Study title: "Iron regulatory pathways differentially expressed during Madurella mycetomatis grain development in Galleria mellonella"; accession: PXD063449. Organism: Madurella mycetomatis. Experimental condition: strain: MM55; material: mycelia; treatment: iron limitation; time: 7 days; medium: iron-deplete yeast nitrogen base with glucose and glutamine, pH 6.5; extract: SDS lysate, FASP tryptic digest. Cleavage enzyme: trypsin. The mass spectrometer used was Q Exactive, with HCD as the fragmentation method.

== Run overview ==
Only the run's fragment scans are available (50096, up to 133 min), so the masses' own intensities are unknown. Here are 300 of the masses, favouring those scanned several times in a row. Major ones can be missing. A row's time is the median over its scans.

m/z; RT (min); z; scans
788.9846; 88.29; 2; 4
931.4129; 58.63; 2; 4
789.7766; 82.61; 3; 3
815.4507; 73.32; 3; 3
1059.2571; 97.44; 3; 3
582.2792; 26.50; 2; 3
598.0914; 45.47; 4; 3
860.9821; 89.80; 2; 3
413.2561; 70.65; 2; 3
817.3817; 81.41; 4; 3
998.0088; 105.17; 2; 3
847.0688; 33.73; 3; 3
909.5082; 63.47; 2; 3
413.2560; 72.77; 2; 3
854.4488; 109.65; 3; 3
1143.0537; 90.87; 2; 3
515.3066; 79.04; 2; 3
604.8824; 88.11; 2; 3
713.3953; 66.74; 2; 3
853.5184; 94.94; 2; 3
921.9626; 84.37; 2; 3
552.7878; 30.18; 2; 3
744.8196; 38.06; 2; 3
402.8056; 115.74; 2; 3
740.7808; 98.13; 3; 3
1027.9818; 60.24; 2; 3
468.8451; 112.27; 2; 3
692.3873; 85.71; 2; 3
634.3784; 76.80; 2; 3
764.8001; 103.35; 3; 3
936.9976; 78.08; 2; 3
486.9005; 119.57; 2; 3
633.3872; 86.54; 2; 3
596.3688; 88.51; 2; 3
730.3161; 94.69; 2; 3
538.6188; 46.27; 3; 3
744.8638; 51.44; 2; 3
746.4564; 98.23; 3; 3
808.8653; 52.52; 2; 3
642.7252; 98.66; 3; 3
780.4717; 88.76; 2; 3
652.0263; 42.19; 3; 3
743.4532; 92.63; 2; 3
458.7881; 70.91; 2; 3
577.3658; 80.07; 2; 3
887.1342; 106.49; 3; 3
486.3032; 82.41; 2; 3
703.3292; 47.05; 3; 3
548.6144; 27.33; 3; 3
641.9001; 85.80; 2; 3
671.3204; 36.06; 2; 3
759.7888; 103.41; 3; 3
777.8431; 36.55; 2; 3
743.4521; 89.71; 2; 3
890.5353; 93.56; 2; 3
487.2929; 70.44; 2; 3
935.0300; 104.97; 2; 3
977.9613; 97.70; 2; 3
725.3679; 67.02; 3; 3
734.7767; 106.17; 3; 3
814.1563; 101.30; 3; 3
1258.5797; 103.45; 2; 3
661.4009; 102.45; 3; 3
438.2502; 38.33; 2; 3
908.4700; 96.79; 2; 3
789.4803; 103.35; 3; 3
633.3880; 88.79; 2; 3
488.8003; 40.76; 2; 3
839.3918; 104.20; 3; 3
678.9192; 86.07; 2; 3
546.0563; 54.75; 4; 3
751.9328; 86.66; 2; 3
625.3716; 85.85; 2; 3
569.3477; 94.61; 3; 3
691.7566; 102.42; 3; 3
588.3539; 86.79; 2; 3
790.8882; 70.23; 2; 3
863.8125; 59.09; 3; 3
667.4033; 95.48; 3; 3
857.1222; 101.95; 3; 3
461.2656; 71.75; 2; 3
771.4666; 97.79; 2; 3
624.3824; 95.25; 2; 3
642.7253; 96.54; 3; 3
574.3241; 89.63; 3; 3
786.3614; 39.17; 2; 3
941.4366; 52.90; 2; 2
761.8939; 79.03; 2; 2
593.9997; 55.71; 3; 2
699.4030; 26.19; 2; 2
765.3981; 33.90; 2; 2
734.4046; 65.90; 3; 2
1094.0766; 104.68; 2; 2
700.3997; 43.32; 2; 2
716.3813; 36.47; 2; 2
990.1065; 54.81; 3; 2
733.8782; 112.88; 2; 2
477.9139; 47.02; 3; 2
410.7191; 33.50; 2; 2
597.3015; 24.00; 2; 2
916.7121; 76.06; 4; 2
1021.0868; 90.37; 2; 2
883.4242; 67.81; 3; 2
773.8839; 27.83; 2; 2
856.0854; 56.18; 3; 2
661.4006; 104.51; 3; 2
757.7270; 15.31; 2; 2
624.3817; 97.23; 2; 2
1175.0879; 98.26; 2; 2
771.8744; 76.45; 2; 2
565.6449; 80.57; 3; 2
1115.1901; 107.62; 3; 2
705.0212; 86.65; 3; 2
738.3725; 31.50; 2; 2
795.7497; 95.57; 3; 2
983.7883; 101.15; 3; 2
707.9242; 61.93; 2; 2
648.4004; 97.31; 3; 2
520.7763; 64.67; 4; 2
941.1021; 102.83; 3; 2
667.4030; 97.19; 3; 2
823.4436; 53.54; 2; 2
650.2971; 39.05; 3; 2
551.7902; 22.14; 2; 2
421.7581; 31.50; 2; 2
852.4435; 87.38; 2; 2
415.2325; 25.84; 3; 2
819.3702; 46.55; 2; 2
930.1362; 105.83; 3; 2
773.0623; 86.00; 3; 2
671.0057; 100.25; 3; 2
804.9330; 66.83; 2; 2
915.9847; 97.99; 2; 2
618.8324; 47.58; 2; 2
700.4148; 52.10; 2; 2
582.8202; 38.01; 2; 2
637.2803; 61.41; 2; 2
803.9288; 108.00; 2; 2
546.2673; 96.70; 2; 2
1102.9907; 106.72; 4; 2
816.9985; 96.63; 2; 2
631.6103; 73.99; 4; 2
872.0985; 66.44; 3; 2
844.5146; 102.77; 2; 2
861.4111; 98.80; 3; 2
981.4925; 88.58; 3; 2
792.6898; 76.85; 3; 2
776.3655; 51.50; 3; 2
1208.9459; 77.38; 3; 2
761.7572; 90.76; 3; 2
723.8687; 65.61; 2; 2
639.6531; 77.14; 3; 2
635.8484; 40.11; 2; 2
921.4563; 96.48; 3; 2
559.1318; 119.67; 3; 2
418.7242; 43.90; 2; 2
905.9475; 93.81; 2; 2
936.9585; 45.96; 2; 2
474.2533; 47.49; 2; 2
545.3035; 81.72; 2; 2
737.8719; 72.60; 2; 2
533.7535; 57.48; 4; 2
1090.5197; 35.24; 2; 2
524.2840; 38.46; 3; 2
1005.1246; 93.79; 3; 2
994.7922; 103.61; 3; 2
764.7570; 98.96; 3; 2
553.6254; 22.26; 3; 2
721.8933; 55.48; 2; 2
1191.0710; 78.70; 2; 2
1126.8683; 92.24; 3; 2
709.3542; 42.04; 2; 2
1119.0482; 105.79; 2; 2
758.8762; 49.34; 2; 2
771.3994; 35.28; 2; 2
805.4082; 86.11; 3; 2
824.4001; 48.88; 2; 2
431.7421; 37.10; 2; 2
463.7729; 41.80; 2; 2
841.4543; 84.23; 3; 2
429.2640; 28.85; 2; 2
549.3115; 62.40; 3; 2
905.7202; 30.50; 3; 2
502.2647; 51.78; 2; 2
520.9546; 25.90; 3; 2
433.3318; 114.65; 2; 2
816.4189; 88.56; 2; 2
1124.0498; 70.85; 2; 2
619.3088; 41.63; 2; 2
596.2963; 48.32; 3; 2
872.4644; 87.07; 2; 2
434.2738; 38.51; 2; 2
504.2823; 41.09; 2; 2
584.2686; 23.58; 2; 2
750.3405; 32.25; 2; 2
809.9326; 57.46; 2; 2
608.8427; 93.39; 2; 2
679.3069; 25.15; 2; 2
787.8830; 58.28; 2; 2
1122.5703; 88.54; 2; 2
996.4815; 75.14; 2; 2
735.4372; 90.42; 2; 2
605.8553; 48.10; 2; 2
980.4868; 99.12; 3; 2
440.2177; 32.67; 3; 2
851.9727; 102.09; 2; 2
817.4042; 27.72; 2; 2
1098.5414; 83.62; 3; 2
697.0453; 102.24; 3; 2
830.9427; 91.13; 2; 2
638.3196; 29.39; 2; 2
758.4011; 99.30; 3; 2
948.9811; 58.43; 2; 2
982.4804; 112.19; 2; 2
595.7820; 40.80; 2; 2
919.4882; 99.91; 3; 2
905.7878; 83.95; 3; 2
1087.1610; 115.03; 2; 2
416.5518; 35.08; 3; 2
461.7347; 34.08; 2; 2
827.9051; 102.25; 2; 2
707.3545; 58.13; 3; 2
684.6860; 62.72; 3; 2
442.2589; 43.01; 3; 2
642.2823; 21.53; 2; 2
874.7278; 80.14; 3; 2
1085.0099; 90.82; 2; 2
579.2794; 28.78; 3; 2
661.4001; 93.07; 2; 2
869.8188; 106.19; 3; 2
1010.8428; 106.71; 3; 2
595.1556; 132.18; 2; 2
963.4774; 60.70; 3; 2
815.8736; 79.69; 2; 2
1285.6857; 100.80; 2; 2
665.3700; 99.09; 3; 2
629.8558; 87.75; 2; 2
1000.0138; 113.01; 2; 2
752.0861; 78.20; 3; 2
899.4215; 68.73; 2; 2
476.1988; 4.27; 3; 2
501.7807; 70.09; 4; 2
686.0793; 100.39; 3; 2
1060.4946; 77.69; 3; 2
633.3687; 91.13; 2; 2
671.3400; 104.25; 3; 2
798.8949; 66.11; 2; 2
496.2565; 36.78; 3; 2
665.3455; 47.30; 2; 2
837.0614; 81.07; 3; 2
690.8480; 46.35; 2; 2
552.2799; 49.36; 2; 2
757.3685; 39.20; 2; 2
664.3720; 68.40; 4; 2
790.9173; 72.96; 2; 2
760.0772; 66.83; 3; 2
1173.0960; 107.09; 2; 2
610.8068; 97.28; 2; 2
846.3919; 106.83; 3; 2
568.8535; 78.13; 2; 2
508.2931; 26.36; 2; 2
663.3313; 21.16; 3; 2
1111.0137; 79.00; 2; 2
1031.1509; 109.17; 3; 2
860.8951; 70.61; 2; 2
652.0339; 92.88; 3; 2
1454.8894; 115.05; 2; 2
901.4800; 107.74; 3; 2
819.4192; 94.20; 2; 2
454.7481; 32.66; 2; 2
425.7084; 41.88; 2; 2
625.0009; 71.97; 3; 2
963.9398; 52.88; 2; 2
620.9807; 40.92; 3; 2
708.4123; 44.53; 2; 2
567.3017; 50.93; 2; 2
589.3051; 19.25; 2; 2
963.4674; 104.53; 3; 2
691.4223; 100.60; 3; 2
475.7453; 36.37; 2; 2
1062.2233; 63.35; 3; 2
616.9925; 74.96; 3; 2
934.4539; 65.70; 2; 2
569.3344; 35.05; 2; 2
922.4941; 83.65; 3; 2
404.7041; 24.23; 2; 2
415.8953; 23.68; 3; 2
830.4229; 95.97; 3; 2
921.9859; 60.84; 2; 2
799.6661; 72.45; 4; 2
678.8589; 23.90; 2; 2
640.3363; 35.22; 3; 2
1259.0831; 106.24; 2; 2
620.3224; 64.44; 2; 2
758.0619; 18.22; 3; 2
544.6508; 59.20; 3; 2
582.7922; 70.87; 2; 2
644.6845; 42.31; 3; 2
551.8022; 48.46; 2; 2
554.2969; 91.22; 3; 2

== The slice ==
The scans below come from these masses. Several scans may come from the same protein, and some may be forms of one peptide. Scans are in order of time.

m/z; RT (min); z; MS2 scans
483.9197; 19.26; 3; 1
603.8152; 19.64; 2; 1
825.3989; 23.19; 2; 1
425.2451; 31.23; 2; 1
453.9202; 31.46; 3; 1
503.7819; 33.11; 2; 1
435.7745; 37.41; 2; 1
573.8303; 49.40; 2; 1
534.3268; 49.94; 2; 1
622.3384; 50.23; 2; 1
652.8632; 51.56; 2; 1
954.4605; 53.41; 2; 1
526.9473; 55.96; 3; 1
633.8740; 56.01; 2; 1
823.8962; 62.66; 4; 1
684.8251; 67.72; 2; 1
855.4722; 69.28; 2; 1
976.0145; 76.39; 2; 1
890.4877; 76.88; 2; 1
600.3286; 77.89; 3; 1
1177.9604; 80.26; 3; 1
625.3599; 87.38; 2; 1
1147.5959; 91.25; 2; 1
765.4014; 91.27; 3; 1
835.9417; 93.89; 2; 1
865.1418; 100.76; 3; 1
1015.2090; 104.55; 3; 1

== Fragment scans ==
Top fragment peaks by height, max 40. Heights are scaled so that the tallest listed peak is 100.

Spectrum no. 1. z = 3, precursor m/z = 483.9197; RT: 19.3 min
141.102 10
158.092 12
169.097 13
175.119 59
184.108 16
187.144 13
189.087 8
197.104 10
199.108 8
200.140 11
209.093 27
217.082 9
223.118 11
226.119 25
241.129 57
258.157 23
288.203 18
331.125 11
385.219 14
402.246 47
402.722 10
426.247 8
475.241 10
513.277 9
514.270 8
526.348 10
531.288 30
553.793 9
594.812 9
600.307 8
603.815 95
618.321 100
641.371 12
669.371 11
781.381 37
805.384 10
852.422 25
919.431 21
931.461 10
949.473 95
Fragment annotation:
internal-PA-CO	141.10
y1-NH3	158.09
internal-PA	169.10
y1	175.12
internal-SE-CO	189.09
internal-SE	217.08
b2-H2O	226.12
internal-TR	258.16
y2	288.20
internal-SEN	331.13
y3-NH3	385.22
y3	402.25
internal-TRPA	426.25
y8^2	475.24
y4-H2O	513.28
y4	531.29
y10-H2O^2	594.81
y5-H2O	600.31
y10^2	603.82
y5	618.32
a6	641.37
b6	669.37
y6	781.38
y7	852.42
y8-H2O	931.46
y8	949.47
Best hit: DKTRPAYSENIR (99%)

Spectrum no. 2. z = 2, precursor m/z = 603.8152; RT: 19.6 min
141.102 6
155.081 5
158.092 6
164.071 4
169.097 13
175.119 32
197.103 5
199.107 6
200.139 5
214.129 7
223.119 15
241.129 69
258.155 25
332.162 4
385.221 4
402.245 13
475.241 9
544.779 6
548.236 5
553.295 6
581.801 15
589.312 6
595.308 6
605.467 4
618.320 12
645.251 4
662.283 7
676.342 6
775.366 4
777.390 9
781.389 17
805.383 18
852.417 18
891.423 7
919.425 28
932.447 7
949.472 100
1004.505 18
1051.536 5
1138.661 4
Against scan 1, this peptide measures about 243.12 Da lighter. The peaks in common include scan 1's y1, y3, y5, y6, y7, y8 and y8^2.
Fragment annotation:
internal-PA-CO	141.10
y1-NH3	158.09
internal-PA	169.10
y1	175.12
b2-NH3	241.13
b2	258.16
internal-PAY	332.16
y3-NH3	385.22
y3	402.25
y8^2	475.24
y9-NH3^2	544.78
internal-PAYSE	548.24
y9^2	553.30
b5	589.31
precursor-NH3^2	595.31
y5	618.32
b6	676.34
a7	777.39
y6	781.39
b7	805.38
y7	852.42
b8	919.43
y8-NH3	932.45
y8	949.47
Best hit: TRPAYSENIR (99%)

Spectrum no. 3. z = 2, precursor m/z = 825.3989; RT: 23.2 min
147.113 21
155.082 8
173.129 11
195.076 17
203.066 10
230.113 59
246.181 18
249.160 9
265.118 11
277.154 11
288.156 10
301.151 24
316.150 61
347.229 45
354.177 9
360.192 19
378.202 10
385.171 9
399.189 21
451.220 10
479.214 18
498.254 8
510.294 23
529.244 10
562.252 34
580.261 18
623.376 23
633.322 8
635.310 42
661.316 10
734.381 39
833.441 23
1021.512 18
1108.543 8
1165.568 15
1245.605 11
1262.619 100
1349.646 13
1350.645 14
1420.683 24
Fragment annotation:
internal-PG	155.08
b2	230.11
b3	301.15
y3-NH3	360.19
internal-PGSGMV	529.24
y7	635.31
y8	734.38
y9	833.44
y11	1021.51
y12	1108.54
y13	1165.57
y14	1262.62
y15	1349.65
y15 M+1	1350.65
y16	1420.68
Best hit: TQASPGSGMVVGSGGTTR (99%)

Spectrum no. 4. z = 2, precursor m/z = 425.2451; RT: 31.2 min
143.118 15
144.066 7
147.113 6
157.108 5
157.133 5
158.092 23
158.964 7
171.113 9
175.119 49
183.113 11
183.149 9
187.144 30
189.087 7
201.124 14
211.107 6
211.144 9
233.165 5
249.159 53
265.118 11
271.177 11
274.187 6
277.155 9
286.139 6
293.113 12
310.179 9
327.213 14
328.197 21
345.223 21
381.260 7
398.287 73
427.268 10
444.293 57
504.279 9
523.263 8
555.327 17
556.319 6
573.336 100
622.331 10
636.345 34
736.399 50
Fragment annotation:
internal-GL-CO	143.12
y1-H2O	157.11
y1-NH3	158.09
internal-GL	171.11
y1	175.12
a2	249.16
internal-YE-CO	265.12
y2-NH3	271.18
b2	277.16
internal-EVG	286.14
internal-YE	293.11
y3-H2O	327.21
y3-NH3	328.20
y3	345.22
y4-NH3	427.27
y4	444.29
y5-H2O	555.33
y5	573.34
y6	736.40
Best hit: LYEVGLR (65%); else LYEVGIR (35%)
Mass alone cannot separate the I and L versions.

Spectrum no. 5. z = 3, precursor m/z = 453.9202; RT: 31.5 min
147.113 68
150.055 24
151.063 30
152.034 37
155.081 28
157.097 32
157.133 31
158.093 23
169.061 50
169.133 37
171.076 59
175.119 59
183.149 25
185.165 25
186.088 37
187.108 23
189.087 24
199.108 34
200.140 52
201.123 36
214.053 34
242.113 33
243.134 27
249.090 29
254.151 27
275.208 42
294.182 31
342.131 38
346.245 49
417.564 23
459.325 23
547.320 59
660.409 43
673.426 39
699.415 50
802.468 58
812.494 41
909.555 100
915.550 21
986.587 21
Fragment annotation:
y1	147.11
a2	158.09
b2-NH3	169.06
b2	186.09
y2	275.21
y3	346.25
y4	459.33
y6	673.43
y7	802.47
y8	915.55
y9	986.59
Best hit: GQSTALEDVLAKK (99%)

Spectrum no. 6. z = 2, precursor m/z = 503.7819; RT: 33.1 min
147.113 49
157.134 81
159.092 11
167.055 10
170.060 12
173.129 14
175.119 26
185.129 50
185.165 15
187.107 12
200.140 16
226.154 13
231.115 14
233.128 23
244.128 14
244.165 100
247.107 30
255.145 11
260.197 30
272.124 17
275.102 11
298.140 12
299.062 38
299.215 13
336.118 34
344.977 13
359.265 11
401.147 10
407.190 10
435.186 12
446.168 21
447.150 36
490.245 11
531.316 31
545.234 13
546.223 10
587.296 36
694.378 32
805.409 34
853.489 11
Fragment annotation:
y1	147.11
a2	157.13
b2	185.13
y2	260.20
internal-GDV	272.12
internal-YGD	336.12
y3	359.27
internal-YGDV	435.19
y5	531.32
y6	694.38
y7-NH3	805.41
Best hit: ALQYGDVIK (99%)

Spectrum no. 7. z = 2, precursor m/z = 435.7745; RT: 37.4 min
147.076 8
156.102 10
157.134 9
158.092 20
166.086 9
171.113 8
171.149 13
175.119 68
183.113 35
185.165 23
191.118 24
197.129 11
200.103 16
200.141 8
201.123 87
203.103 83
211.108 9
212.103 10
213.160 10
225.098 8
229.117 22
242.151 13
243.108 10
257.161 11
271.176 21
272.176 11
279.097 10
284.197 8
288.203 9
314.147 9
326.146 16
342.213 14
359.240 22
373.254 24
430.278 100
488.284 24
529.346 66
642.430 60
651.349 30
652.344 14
Fragment annotation:
y1-NH3	158.09
internal-VA	171.11
y1	175.12
internal-VL-CO	185.17
a2	201.12
b2-H2O	211.11
internal-VL	213.16
b2	229.12
internal-VAA	242.15
y2-NH3	271.18
internal-LVA	284.20
y2	288.20
y3-NH3	342.21
y3	359.24
y4	430.28
y5	529.35
y6	642.43
Best hit: EVLVAALR (99%)

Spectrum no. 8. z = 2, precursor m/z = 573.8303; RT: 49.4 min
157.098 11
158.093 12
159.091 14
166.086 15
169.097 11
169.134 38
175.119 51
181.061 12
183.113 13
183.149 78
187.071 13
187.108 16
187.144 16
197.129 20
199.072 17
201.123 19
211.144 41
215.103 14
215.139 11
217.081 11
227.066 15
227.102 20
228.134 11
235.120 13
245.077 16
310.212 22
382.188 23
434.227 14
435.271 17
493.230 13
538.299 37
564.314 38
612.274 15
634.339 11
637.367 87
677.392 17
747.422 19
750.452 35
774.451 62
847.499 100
Fragment annotation:
y1-NH3	158.09
y1	175.12
b2	187.07
internal-PIV	310.21
y4	538.30
y5	637.37
y6	750.45
y7	847.50
Best hit: ADIPIVYTVR (99%)

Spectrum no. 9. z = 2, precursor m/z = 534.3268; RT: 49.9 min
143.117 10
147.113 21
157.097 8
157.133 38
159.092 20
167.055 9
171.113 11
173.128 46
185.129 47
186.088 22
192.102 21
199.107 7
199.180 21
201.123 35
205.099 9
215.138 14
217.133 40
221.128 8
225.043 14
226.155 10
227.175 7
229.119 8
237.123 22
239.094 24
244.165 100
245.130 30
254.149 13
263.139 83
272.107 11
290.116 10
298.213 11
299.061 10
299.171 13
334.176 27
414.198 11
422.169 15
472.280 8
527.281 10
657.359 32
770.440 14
Fragment annotation:
y1	147.11
a2	157.13
b2	185.13
y2-H2O	226.16
y2	244.17
b3	298.21
internal-IGQ	299.17
internal-GQLD	414.20
y4	472.28
y6	657.36
y7	770.44
Best hit: LALIGQLDPK (99%)

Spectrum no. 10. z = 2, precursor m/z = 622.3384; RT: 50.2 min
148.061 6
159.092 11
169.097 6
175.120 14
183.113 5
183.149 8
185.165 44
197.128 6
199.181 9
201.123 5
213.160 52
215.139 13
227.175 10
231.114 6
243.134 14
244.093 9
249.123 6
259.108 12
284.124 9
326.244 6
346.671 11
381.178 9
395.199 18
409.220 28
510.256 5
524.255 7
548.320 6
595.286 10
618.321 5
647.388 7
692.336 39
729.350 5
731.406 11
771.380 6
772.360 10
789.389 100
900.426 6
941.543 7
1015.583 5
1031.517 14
Fragment annotation:
internal-PA	169.10
y1	175.12
a2	185.17
internal-LL-CO	199.18
b2	213.16
internal-LE-CO	215.14
internal-LL	227.18
internal-LE	243.13
internal-PAD	284.12
b3	326.24
y6^2	346.67
internal-PPAD	381.18
y7^2	395.20
y3	409.22
y5	595.29
y6	692.34
y7-H2O	771.38
y7-NH3	772.36
y7	789.39
y8-H2O	900.43
y9	1031.52
Best hit: VLLEPPADFSR (99%)

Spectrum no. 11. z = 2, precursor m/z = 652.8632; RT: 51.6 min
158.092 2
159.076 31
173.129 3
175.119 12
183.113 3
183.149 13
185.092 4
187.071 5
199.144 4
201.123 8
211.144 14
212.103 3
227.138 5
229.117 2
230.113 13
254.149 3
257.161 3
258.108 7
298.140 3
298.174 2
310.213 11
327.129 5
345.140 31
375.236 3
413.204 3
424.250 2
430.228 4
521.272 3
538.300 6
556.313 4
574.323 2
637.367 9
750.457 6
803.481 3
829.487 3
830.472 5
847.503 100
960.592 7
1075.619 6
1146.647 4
Compared with scan 8, this peptide measures about 158.07 Da heavier. Shared peaks include scan 8's y1, y4, y5, y6 and y7. Moved by the same mass: scan 8's b2 to 345.14 (b4 here).
Fragment annotation:
y1-NH3	158.09
b2	159.08
internal-TV-CO	173.13
y1	175.12
internal-TV-H2O	183.11
internal-IP-CO	183.15
internal-AD	187.07
internal-TV	201.12
internal-IP	211.14
b3-H2O	212.10
internal-DI	229.12
b3	230.11
y2-NH3	257.16
internal-AAD	258.11
internal-PIV	310.21
b4-H2O	327.13
b4	345.14
y3	375.24
y7^2	424.25
y4-NH3	521.27
y4	538.30
internal-PIVYT	574.32
y5	637.37
y6	750.46
y7-H2O	829.49
y7-NH3	830.47
y7	847.50
y8	960.59
y9	1075.62
y10	1146.65
Best hit: SAADIPIVYTVR (99%)

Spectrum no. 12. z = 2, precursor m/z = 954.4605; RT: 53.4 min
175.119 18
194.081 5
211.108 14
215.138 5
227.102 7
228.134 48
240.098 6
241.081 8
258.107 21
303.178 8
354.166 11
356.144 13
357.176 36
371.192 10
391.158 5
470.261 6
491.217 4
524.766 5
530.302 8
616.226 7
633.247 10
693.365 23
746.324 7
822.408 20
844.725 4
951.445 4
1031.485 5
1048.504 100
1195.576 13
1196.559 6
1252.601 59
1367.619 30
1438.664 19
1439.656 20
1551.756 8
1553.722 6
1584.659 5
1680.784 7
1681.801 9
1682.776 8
Fragment annotation:
y1	175.12
b2-NH3	211.11
internal-PE	227.10
b2	228.13
internal-QE-H2O	240.10
internal-QE	258.11
y2	303.18
internal-PEE	356.14
b3	357.18
internal-QEL	371.19
internal-ADGF	391.16
b4	470.26
y4	530.30
internal-PEEYN	633.25
y5	693.37
y6	822.41
y7	951.45
y8-NH3	1031.49
y8	1048.50
y9	1195.58
y10	1252.60
y11	1367.62
y12	1438.66
y12 M+1	1439.66
y13	1551.76
y14	1680.78
y14 M+1	1681.80
Best hit: VQELADGFPEEYNIQR (99%)

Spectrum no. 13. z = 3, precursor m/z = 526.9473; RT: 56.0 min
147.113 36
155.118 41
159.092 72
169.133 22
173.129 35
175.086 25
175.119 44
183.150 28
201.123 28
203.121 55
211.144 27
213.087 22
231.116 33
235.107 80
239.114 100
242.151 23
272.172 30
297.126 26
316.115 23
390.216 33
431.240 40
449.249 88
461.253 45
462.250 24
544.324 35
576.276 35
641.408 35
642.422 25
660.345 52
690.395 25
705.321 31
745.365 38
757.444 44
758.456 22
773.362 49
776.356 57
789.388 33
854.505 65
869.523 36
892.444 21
Fragment annotation:
y1	147.11
imm W	159.09
b2	239.11
internal-AED	316.12
y3	390.22
b4-H2O	431.24
b4	449.25
y4	461.25
b5-H2O	544.32
y5	576.28
b6	690.40
y6	705.32
y7	776.36
Best hit: HTPLIQLAEDAGWK (99%)

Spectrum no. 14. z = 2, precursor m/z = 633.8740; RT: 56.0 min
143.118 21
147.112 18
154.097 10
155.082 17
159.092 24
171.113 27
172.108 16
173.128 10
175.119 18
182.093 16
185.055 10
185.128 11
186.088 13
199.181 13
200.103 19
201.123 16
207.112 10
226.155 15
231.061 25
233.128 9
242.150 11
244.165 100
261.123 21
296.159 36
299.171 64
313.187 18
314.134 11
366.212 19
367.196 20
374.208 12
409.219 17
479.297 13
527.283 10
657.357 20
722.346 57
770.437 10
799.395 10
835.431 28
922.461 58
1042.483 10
Relative to scan 9, the neutral mass is about 199.09 Da heavier. The peaks in common include scan 9's y1, y2, y6 and y7.
Fragment annotation:
y1	147.11
a2	172.11
b2-H2O	182.09
b2	200.10
y2-H2O	226.16
y2	244.17
b3-NH3	296.16
internal-IGQ	299.17
b3	313.19
b4-H2O	366.21
b4-NH3	367.20
b5-H2O	479.30
y6	657.36
y7	770.44
Best hit: QALALIGQLDPK (99%)

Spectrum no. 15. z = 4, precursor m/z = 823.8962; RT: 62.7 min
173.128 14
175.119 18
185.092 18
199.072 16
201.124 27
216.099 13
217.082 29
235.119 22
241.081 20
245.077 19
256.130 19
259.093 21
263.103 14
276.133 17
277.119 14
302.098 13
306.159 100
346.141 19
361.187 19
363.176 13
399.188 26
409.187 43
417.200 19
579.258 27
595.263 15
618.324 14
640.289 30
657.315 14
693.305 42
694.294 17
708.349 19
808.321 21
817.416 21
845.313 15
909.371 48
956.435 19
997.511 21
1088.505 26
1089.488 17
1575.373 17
Fragment annotation:
y1	175.12
b2	185.09
b3	256.13
internal-FGA	276.13
y2	306.16
b7^2	361.19
internal-PHQ	363.18
y5	579.26
y6	693.31
y7	808.32
b8-NH3	817.42
y8	909.37
Best hit: SPALHNTLFGATGLPHQYSLFETDNASDMR at M+2 (90%)

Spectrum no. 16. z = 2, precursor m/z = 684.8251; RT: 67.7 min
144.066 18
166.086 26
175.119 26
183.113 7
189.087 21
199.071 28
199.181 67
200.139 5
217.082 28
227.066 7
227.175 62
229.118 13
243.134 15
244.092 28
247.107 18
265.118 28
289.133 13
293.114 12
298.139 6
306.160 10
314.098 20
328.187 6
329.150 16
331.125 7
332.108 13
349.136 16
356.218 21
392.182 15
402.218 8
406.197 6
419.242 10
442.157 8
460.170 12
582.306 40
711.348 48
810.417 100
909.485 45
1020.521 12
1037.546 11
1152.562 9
Fragment annotation:
y1	175.12
a2	189.09
b2-H2O	199.07
b2	217.08
internal-VE	229.12
internal-DQ	244.09
internal-EY-CO	265.12
y2-NH3	289.13
internal-EY	293.11
y2	306.16
b3-H2O	314.10
internal-VVE	328.19
b3	332.11
internal-VEY	392.18
y3-NH3	402.22
internal-EYL	406.20
y3	419.24
b4-H2O	442.16
b4	460.17
y4	582.31
y5	711.35
y6	810.42
y7	909.49
y8-NH3	1020.52
y8	1037.55
y9	1152.56
Best hit: DTDQVVEYLMR (99%)

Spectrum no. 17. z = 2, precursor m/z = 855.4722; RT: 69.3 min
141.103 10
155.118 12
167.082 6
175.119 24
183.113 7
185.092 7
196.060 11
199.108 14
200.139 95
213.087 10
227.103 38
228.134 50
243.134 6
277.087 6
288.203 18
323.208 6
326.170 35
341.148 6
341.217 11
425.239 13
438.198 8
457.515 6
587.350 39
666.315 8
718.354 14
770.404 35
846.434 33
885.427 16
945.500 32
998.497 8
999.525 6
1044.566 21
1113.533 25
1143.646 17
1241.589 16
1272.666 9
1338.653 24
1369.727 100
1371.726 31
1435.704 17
Fragment annotation:
y1	175.12
internal-PE-CO	199.11
a2	200.14
internal-PE	227.10
b2	228.13
internal-EL	243.13
y2	288.20
b3-H2O	323.21
internal-PEV	326.17
b3	341.22
internal-PEVV	425.24
y5	587.35
y8	846.43
y9	945.50
y10	1044.57
y11	1143.65
y12	1272.67
y13	1369.73
Best hit: NIIPEVVVGSDAVELR (99%)

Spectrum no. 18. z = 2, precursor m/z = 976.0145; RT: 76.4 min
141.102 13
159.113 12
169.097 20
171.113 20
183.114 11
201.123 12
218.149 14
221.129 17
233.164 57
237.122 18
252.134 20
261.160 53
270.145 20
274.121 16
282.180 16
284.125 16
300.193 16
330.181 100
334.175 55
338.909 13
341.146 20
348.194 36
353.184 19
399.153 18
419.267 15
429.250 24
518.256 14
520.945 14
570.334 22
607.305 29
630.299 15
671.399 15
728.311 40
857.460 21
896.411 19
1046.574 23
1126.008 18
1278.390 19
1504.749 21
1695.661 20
Fragment annotation:
y2-NH3	201.12
y2	218.15
a2	233.16
b2	261.16
internal-LSV-H2O	282.18
internal-LSV	300.19
b3-H2O	330.18
b3	348.19
b4-H2O	429.25
y10	1046.57
y14	1504.75
Best hit: FLSVIC[Carbamidomethyl]GQSTALEDVLAK (85%)

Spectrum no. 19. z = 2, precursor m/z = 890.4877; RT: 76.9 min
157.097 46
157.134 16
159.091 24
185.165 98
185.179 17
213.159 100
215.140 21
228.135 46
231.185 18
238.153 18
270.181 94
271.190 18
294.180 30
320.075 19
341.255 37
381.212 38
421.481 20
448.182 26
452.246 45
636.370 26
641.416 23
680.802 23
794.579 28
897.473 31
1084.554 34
Fragment annotation:
internal-VG	157.10
a2	185.17
b2	213.16
internal-GVA	228.14
b3	270.18
y2	294.18
y3	381.21
internal-ADNF	448.18
y4	452.25
y6	636.37
y8	897.47
Best hit: LVGVASGIADNFALASFK (90%)

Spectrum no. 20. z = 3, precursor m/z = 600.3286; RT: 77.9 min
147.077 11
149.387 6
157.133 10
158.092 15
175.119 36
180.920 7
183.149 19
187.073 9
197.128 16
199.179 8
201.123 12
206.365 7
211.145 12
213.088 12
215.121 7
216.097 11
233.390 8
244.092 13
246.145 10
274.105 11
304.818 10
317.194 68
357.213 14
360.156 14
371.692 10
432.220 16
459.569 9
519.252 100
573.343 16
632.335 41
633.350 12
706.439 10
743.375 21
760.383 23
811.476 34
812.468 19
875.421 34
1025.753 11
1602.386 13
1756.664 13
Fragment annotation:
y1-NH3	158.09
y1	175.12
internal-PL-CO	183.15
internal-DA	187.07
internal-IS	201.12
internal-PL	211.15
internal-DQ-CO	216.10
internal-DQ	244.09
internal-SDA	274.11
y3	317.19
b3	357.21
internal-DIM	360.16
y7-H2O^2	371.69
y4	432.22
y5	519.25
y6	632.34
y7-NH3	743.38
b7	811.48
y8	875.42
Best hit: KLDIMPLLDQISDAAR (99%)

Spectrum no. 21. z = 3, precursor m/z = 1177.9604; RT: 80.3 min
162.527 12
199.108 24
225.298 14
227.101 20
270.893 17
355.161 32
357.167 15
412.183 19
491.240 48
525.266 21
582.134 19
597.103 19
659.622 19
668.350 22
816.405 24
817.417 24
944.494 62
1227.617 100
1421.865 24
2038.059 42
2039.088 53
Fragment annotation:
internal-PEQ	355.16
y4	491.24
internal-PEQVA	525.27
y7	816.41
y8	944.49
y11	1227.62
Best hit: LATPEQVAAAGAEATLPTVVISTIPADKPIDQGMR (60%)

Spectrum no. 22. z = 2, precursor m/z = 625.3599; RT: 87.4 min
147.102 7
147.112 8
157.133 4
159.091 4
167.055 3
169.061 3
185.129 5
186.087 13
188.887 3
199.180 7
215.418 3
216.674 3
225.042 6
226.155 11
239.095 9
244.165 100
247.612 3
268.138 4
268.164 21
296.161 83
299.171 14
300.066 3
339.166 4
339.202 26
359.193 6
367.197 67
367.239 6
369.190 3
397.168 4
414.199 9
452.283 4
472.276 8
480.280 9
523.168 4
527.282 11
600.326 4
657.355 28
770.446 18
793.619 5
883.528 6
Relative to scan 14, the neutral mass is about 17.03 Da lighter. The peaks in common include that scan's y1, y2, y6 and y7. Moved by the same mass: that scan's b3 to 296.16.
Fragment annotation:
y1	147.11
internal-AL-CO	157.13
internal-AL	185.13
internal-GQ	186.09
y2-H2O	226.16
y2	244.17
a3	268.16
b3	296.16
internal-IGQ	299.17
a4	339.20
y3	359.19
b4	367.20
internal-GQLD	414.20
a5	452.28
y4	472.28
b5	480.28
y5	600.33
y6	657.36
y7	770.45
y8	883.53
Best hit: [Gln->pyro-Glu]-QALALIGQLDPK (99%)

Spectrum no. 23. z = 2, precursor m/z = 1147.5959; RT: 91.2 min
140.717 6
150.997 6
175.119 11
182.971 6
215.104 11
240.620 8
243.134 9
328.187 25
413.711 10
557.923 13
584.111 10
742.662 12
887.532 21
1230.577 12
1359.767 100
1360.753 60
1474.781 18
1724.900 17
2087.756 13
Fragment annotation:
y1	175.12
b2	215.10
internal-LE	243.13
b3	328.19
y8	887.53
y12	1359.77
y13	1474.78
y15	1724.90
Best hit: VDLLESYDPEFVSTQVALLR (90%)

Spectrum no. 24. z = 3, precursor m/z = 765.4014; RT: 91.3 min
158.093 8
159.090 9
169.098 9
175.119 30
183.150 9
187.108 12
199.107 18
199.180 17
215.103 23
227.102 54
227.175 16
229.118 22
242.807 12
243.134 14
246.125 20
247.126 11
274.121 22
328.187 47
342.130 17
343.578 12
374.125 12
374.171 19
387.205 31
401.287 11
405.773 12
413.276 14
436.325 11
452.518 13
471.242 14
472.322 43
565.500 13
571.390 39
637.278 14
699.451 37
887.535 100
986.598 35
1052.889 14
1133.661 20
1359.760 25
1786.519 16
Same neutral mass as scan 23, at another charge and at about the same time. The peaks in common include scan 23's b2, b3, y1, y8 and y12.
Fragment annotation:
y1-NH3	158.09
y1	175.12
a2	187.11
internal-PE-CO	199.11
internal-LL-CO	199.18
b2	215.10
internal-PE	227.10
internal-LL	227.18
internal-DL	229.12
internal-LE	243.13
b3	328.19
internal-DPE	342.13
internal-PEF	374.17
y3	401.29
internal-DLLE	471.24
y4	472.32
y5	571.39
y6	699.45
y8	887.54
y9	986.60
y10	1133.66
y12	1359.76
Best hit: VDLLESYDPEFVSTQVALLR (99%)

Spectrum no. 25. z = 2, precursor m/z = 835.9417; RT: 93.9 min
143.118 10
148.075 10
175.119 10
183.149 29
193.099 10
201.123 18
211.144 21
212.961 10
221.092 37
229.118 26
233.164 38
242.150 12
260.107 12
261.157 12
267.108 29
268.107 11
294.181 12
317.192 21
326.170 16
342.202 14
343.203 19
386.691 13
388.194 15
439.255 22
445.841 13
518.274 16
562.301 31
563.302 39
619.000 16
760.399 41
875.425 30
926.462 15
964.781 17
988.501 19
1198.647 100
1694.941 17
Relative to scan 20, this peptide measures about 128.10 Da lighter. The peaks in common include that scan's y1, y3 and y8. Shifted by that mass: that scan's b3 to 229.12 (b2 here).
Fragment annotation:
y1	175.12
a2	201.12
b2	229.12
y3	317.19
b3	342.20
internal-PLLD	439.26
y7	760.40
y8	875.43
y9	988.50
y11	1198.65
Best hit: LDIMPLLDQISDAAR (99%)

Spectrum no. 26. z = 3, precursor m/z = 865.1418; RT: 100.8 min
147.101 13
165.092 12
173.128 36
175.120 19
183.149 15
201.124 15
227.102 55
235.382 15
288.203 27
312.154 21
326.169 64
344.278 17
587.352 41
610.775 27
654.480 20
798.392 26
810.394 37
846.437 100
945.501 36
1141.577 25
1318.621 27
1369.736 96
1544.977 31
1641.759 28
Compared with scan 17, the neutral mass is about 883.47 Da heavier. Recurring here: scan 17's y1, y2, y5, y8, y9 and y13.
Fragment annotation:
a2	173.13
y1	175.12
b2	201.12
internal-PE	227.10
y2	288.20
internal-VPD	312.15
internal-PEV	326.17
y5	587.35
y8	846.44
y9	945.50
y13	1369.74
Best hit: TVPDVSTALNIIPEVVVGSDAVELR (90%)

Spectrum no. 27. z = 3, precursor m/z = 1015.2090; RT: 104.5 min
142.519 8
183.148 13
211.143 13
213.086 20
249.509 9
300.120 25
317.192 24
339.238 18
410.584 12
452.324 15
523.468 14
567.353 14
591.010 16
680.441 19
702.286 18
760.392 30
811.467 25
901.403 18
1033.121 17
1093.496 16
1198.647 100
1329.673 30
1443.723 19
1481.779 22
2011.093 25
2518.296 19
Fragment annotation:
internal-IP-CO	183.15
internal-IP	211.14
internal-PD	213.09
b3	300.12
y3	317.19
internal-PLK	339.24
internal-IPLK	452.32
internal-PLKLD	567.35
y7	760.39
b10-H2O	901.40
y11	1198.65
y12	1329.67
Best hit: SPDFGGASVTIPLKLDIMPLLDQISDAAR at M+3 (60%)

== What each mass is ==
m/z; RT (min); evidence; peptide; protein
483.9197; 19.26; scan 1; DKTRPAYSENIR; Pentafunctional AROM polypeptide (A0A175VQK6)
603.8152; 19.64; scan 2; TRPAYSENIR; Pentafunctional AROM polypeptide (A0A175VQK6)
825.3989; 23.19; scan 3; TQASPGSGMVVGSGGTTR; Pentafunctional AROM polypeptide (A0A175VQK6)
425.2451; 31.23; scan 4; LYEVGLR (I or L uncertain); Pentafunctional AROM polypeptide (A0A175VQK6)
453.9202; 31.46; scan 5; GQSTALEDVLAKK; Pentafunctional AROM polypeptide (A0A175VQK6)
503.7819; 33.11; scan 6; ALQYGDVIK; Pentafunctional AROM polypeptide (A0A175VQK6)
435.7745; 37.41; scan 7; EVLVAALR; Pentafunctional AROM polypeptide (A0A175VQK6)
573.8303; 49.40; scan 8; ADIPIVYTVR; Pentafunctional AROM polypeptide (A0A175VQK6)
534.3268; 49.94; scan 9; LALIGQLDPK; Pentafunctional AROM polypeptide (A0A175VQK6)
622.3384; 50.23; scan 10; VLLEPPADFSR; Pentafunctional AROM polypeptide (A0A175VQK6)
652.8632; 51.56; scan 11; SAADIPIVYTVR; Pentafunctional AROM polypeptide (A0A175VQK6)
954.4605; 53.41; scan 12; VQELADGFPEEYNIQR; Pentafunctional AROM polypeptide (A0A175VQK6)
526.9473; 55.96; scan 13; HTPLIQLAEDAGWK; Pentafunctional AROM polypeptide (A0A175VQK6)
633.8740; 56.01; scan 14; QALALIGQLDPK; Pentafunctional AROM polypeptide (A0A175VQK6)
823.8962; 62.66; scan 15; SPALHNTLFGATGLPHQYSLFETDNASDMR at M+2; Pentafunctional AROM polypeptide (A0A175VQK6)
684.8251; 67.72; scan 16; DTDQVVEYLMR; Pentafunctional AROM polypeptide (A0A175VQK6)
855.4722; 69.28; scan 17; NIIPEVVVGSDAVELR; Pentafunctional AROM polypeptide (A0A175VQK6)
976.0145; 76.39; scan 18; FLSVIC[Carbamidomethyl]GQSTALEDVLAK; Pentafunctional AROM polypeptide (A0A175VQK6)
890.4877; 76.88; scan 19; LVGVASGIADNFALASFK; Pentafunctional AROM polypeptide (A0A175VQK6)
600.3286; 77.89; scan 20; KLDIMPLLDQISDAAR; Pentafunctional AROM polypeptide (A0A175VQK6)
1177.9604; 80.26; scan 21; LATPEQVAAAGAEATLPTVVISTIPADKPIDQGMR (uncertain); Pentafunctional AROM polypeptide (A0A175VQK6), if the peptide is right
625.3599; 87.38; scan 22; [Gln->pyro-Glu]-QALALIGQLDPK; Pentafunctional AROM polypeptide (A0A175VQK6)
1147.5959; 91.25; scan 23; VDLLESYDPEFVSTQVALLR; Pentafunctional AROM polypeptide (A0A175VQK6)
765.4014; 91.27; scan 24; VDLLESYDPEFVSTQVALLR; Pentafunctional AROM polypeptide (A0A175VQK6)
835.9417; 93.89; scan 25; LDIMPLLDQISDAAR; Pentafunctional AROM polypeptide (A0A175VQK6)
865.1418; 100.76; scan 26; TVPDVSTALNIIPEVVVGSDAVELR; Pentafunctional AROM polypeptide (A0A175VQK6)
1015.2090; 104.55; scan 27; SPDFGGASVTIPLKLDIMPLLDQISDAAR at M+3 (uncertain); Pentafunctional AROM polypeptide (A0A175VQK6), if the peptide is right

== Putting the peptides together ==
- Scans 1, 2, 3, 4, 5, 6, 7, 8, 9, 10, 11, 12, 13, 14, 15, 16, 17, 18, 19, 20, 22, 23, 24, 25 and 26: 23 peptides of Pentafunctional AROM polypeptide (MMYC01_210504, A0A175VQK6). These scans cover residues 968-990, 1018-1047, 1055-1111, 1130-1136, 1190-1216, 1270-1281, 1295-1324, 1342-1357, 1407-1424, 1448-1463, 1499-1506 and 1527-1540 of its 1579 residues. Scans 21 and 27 may belong here too.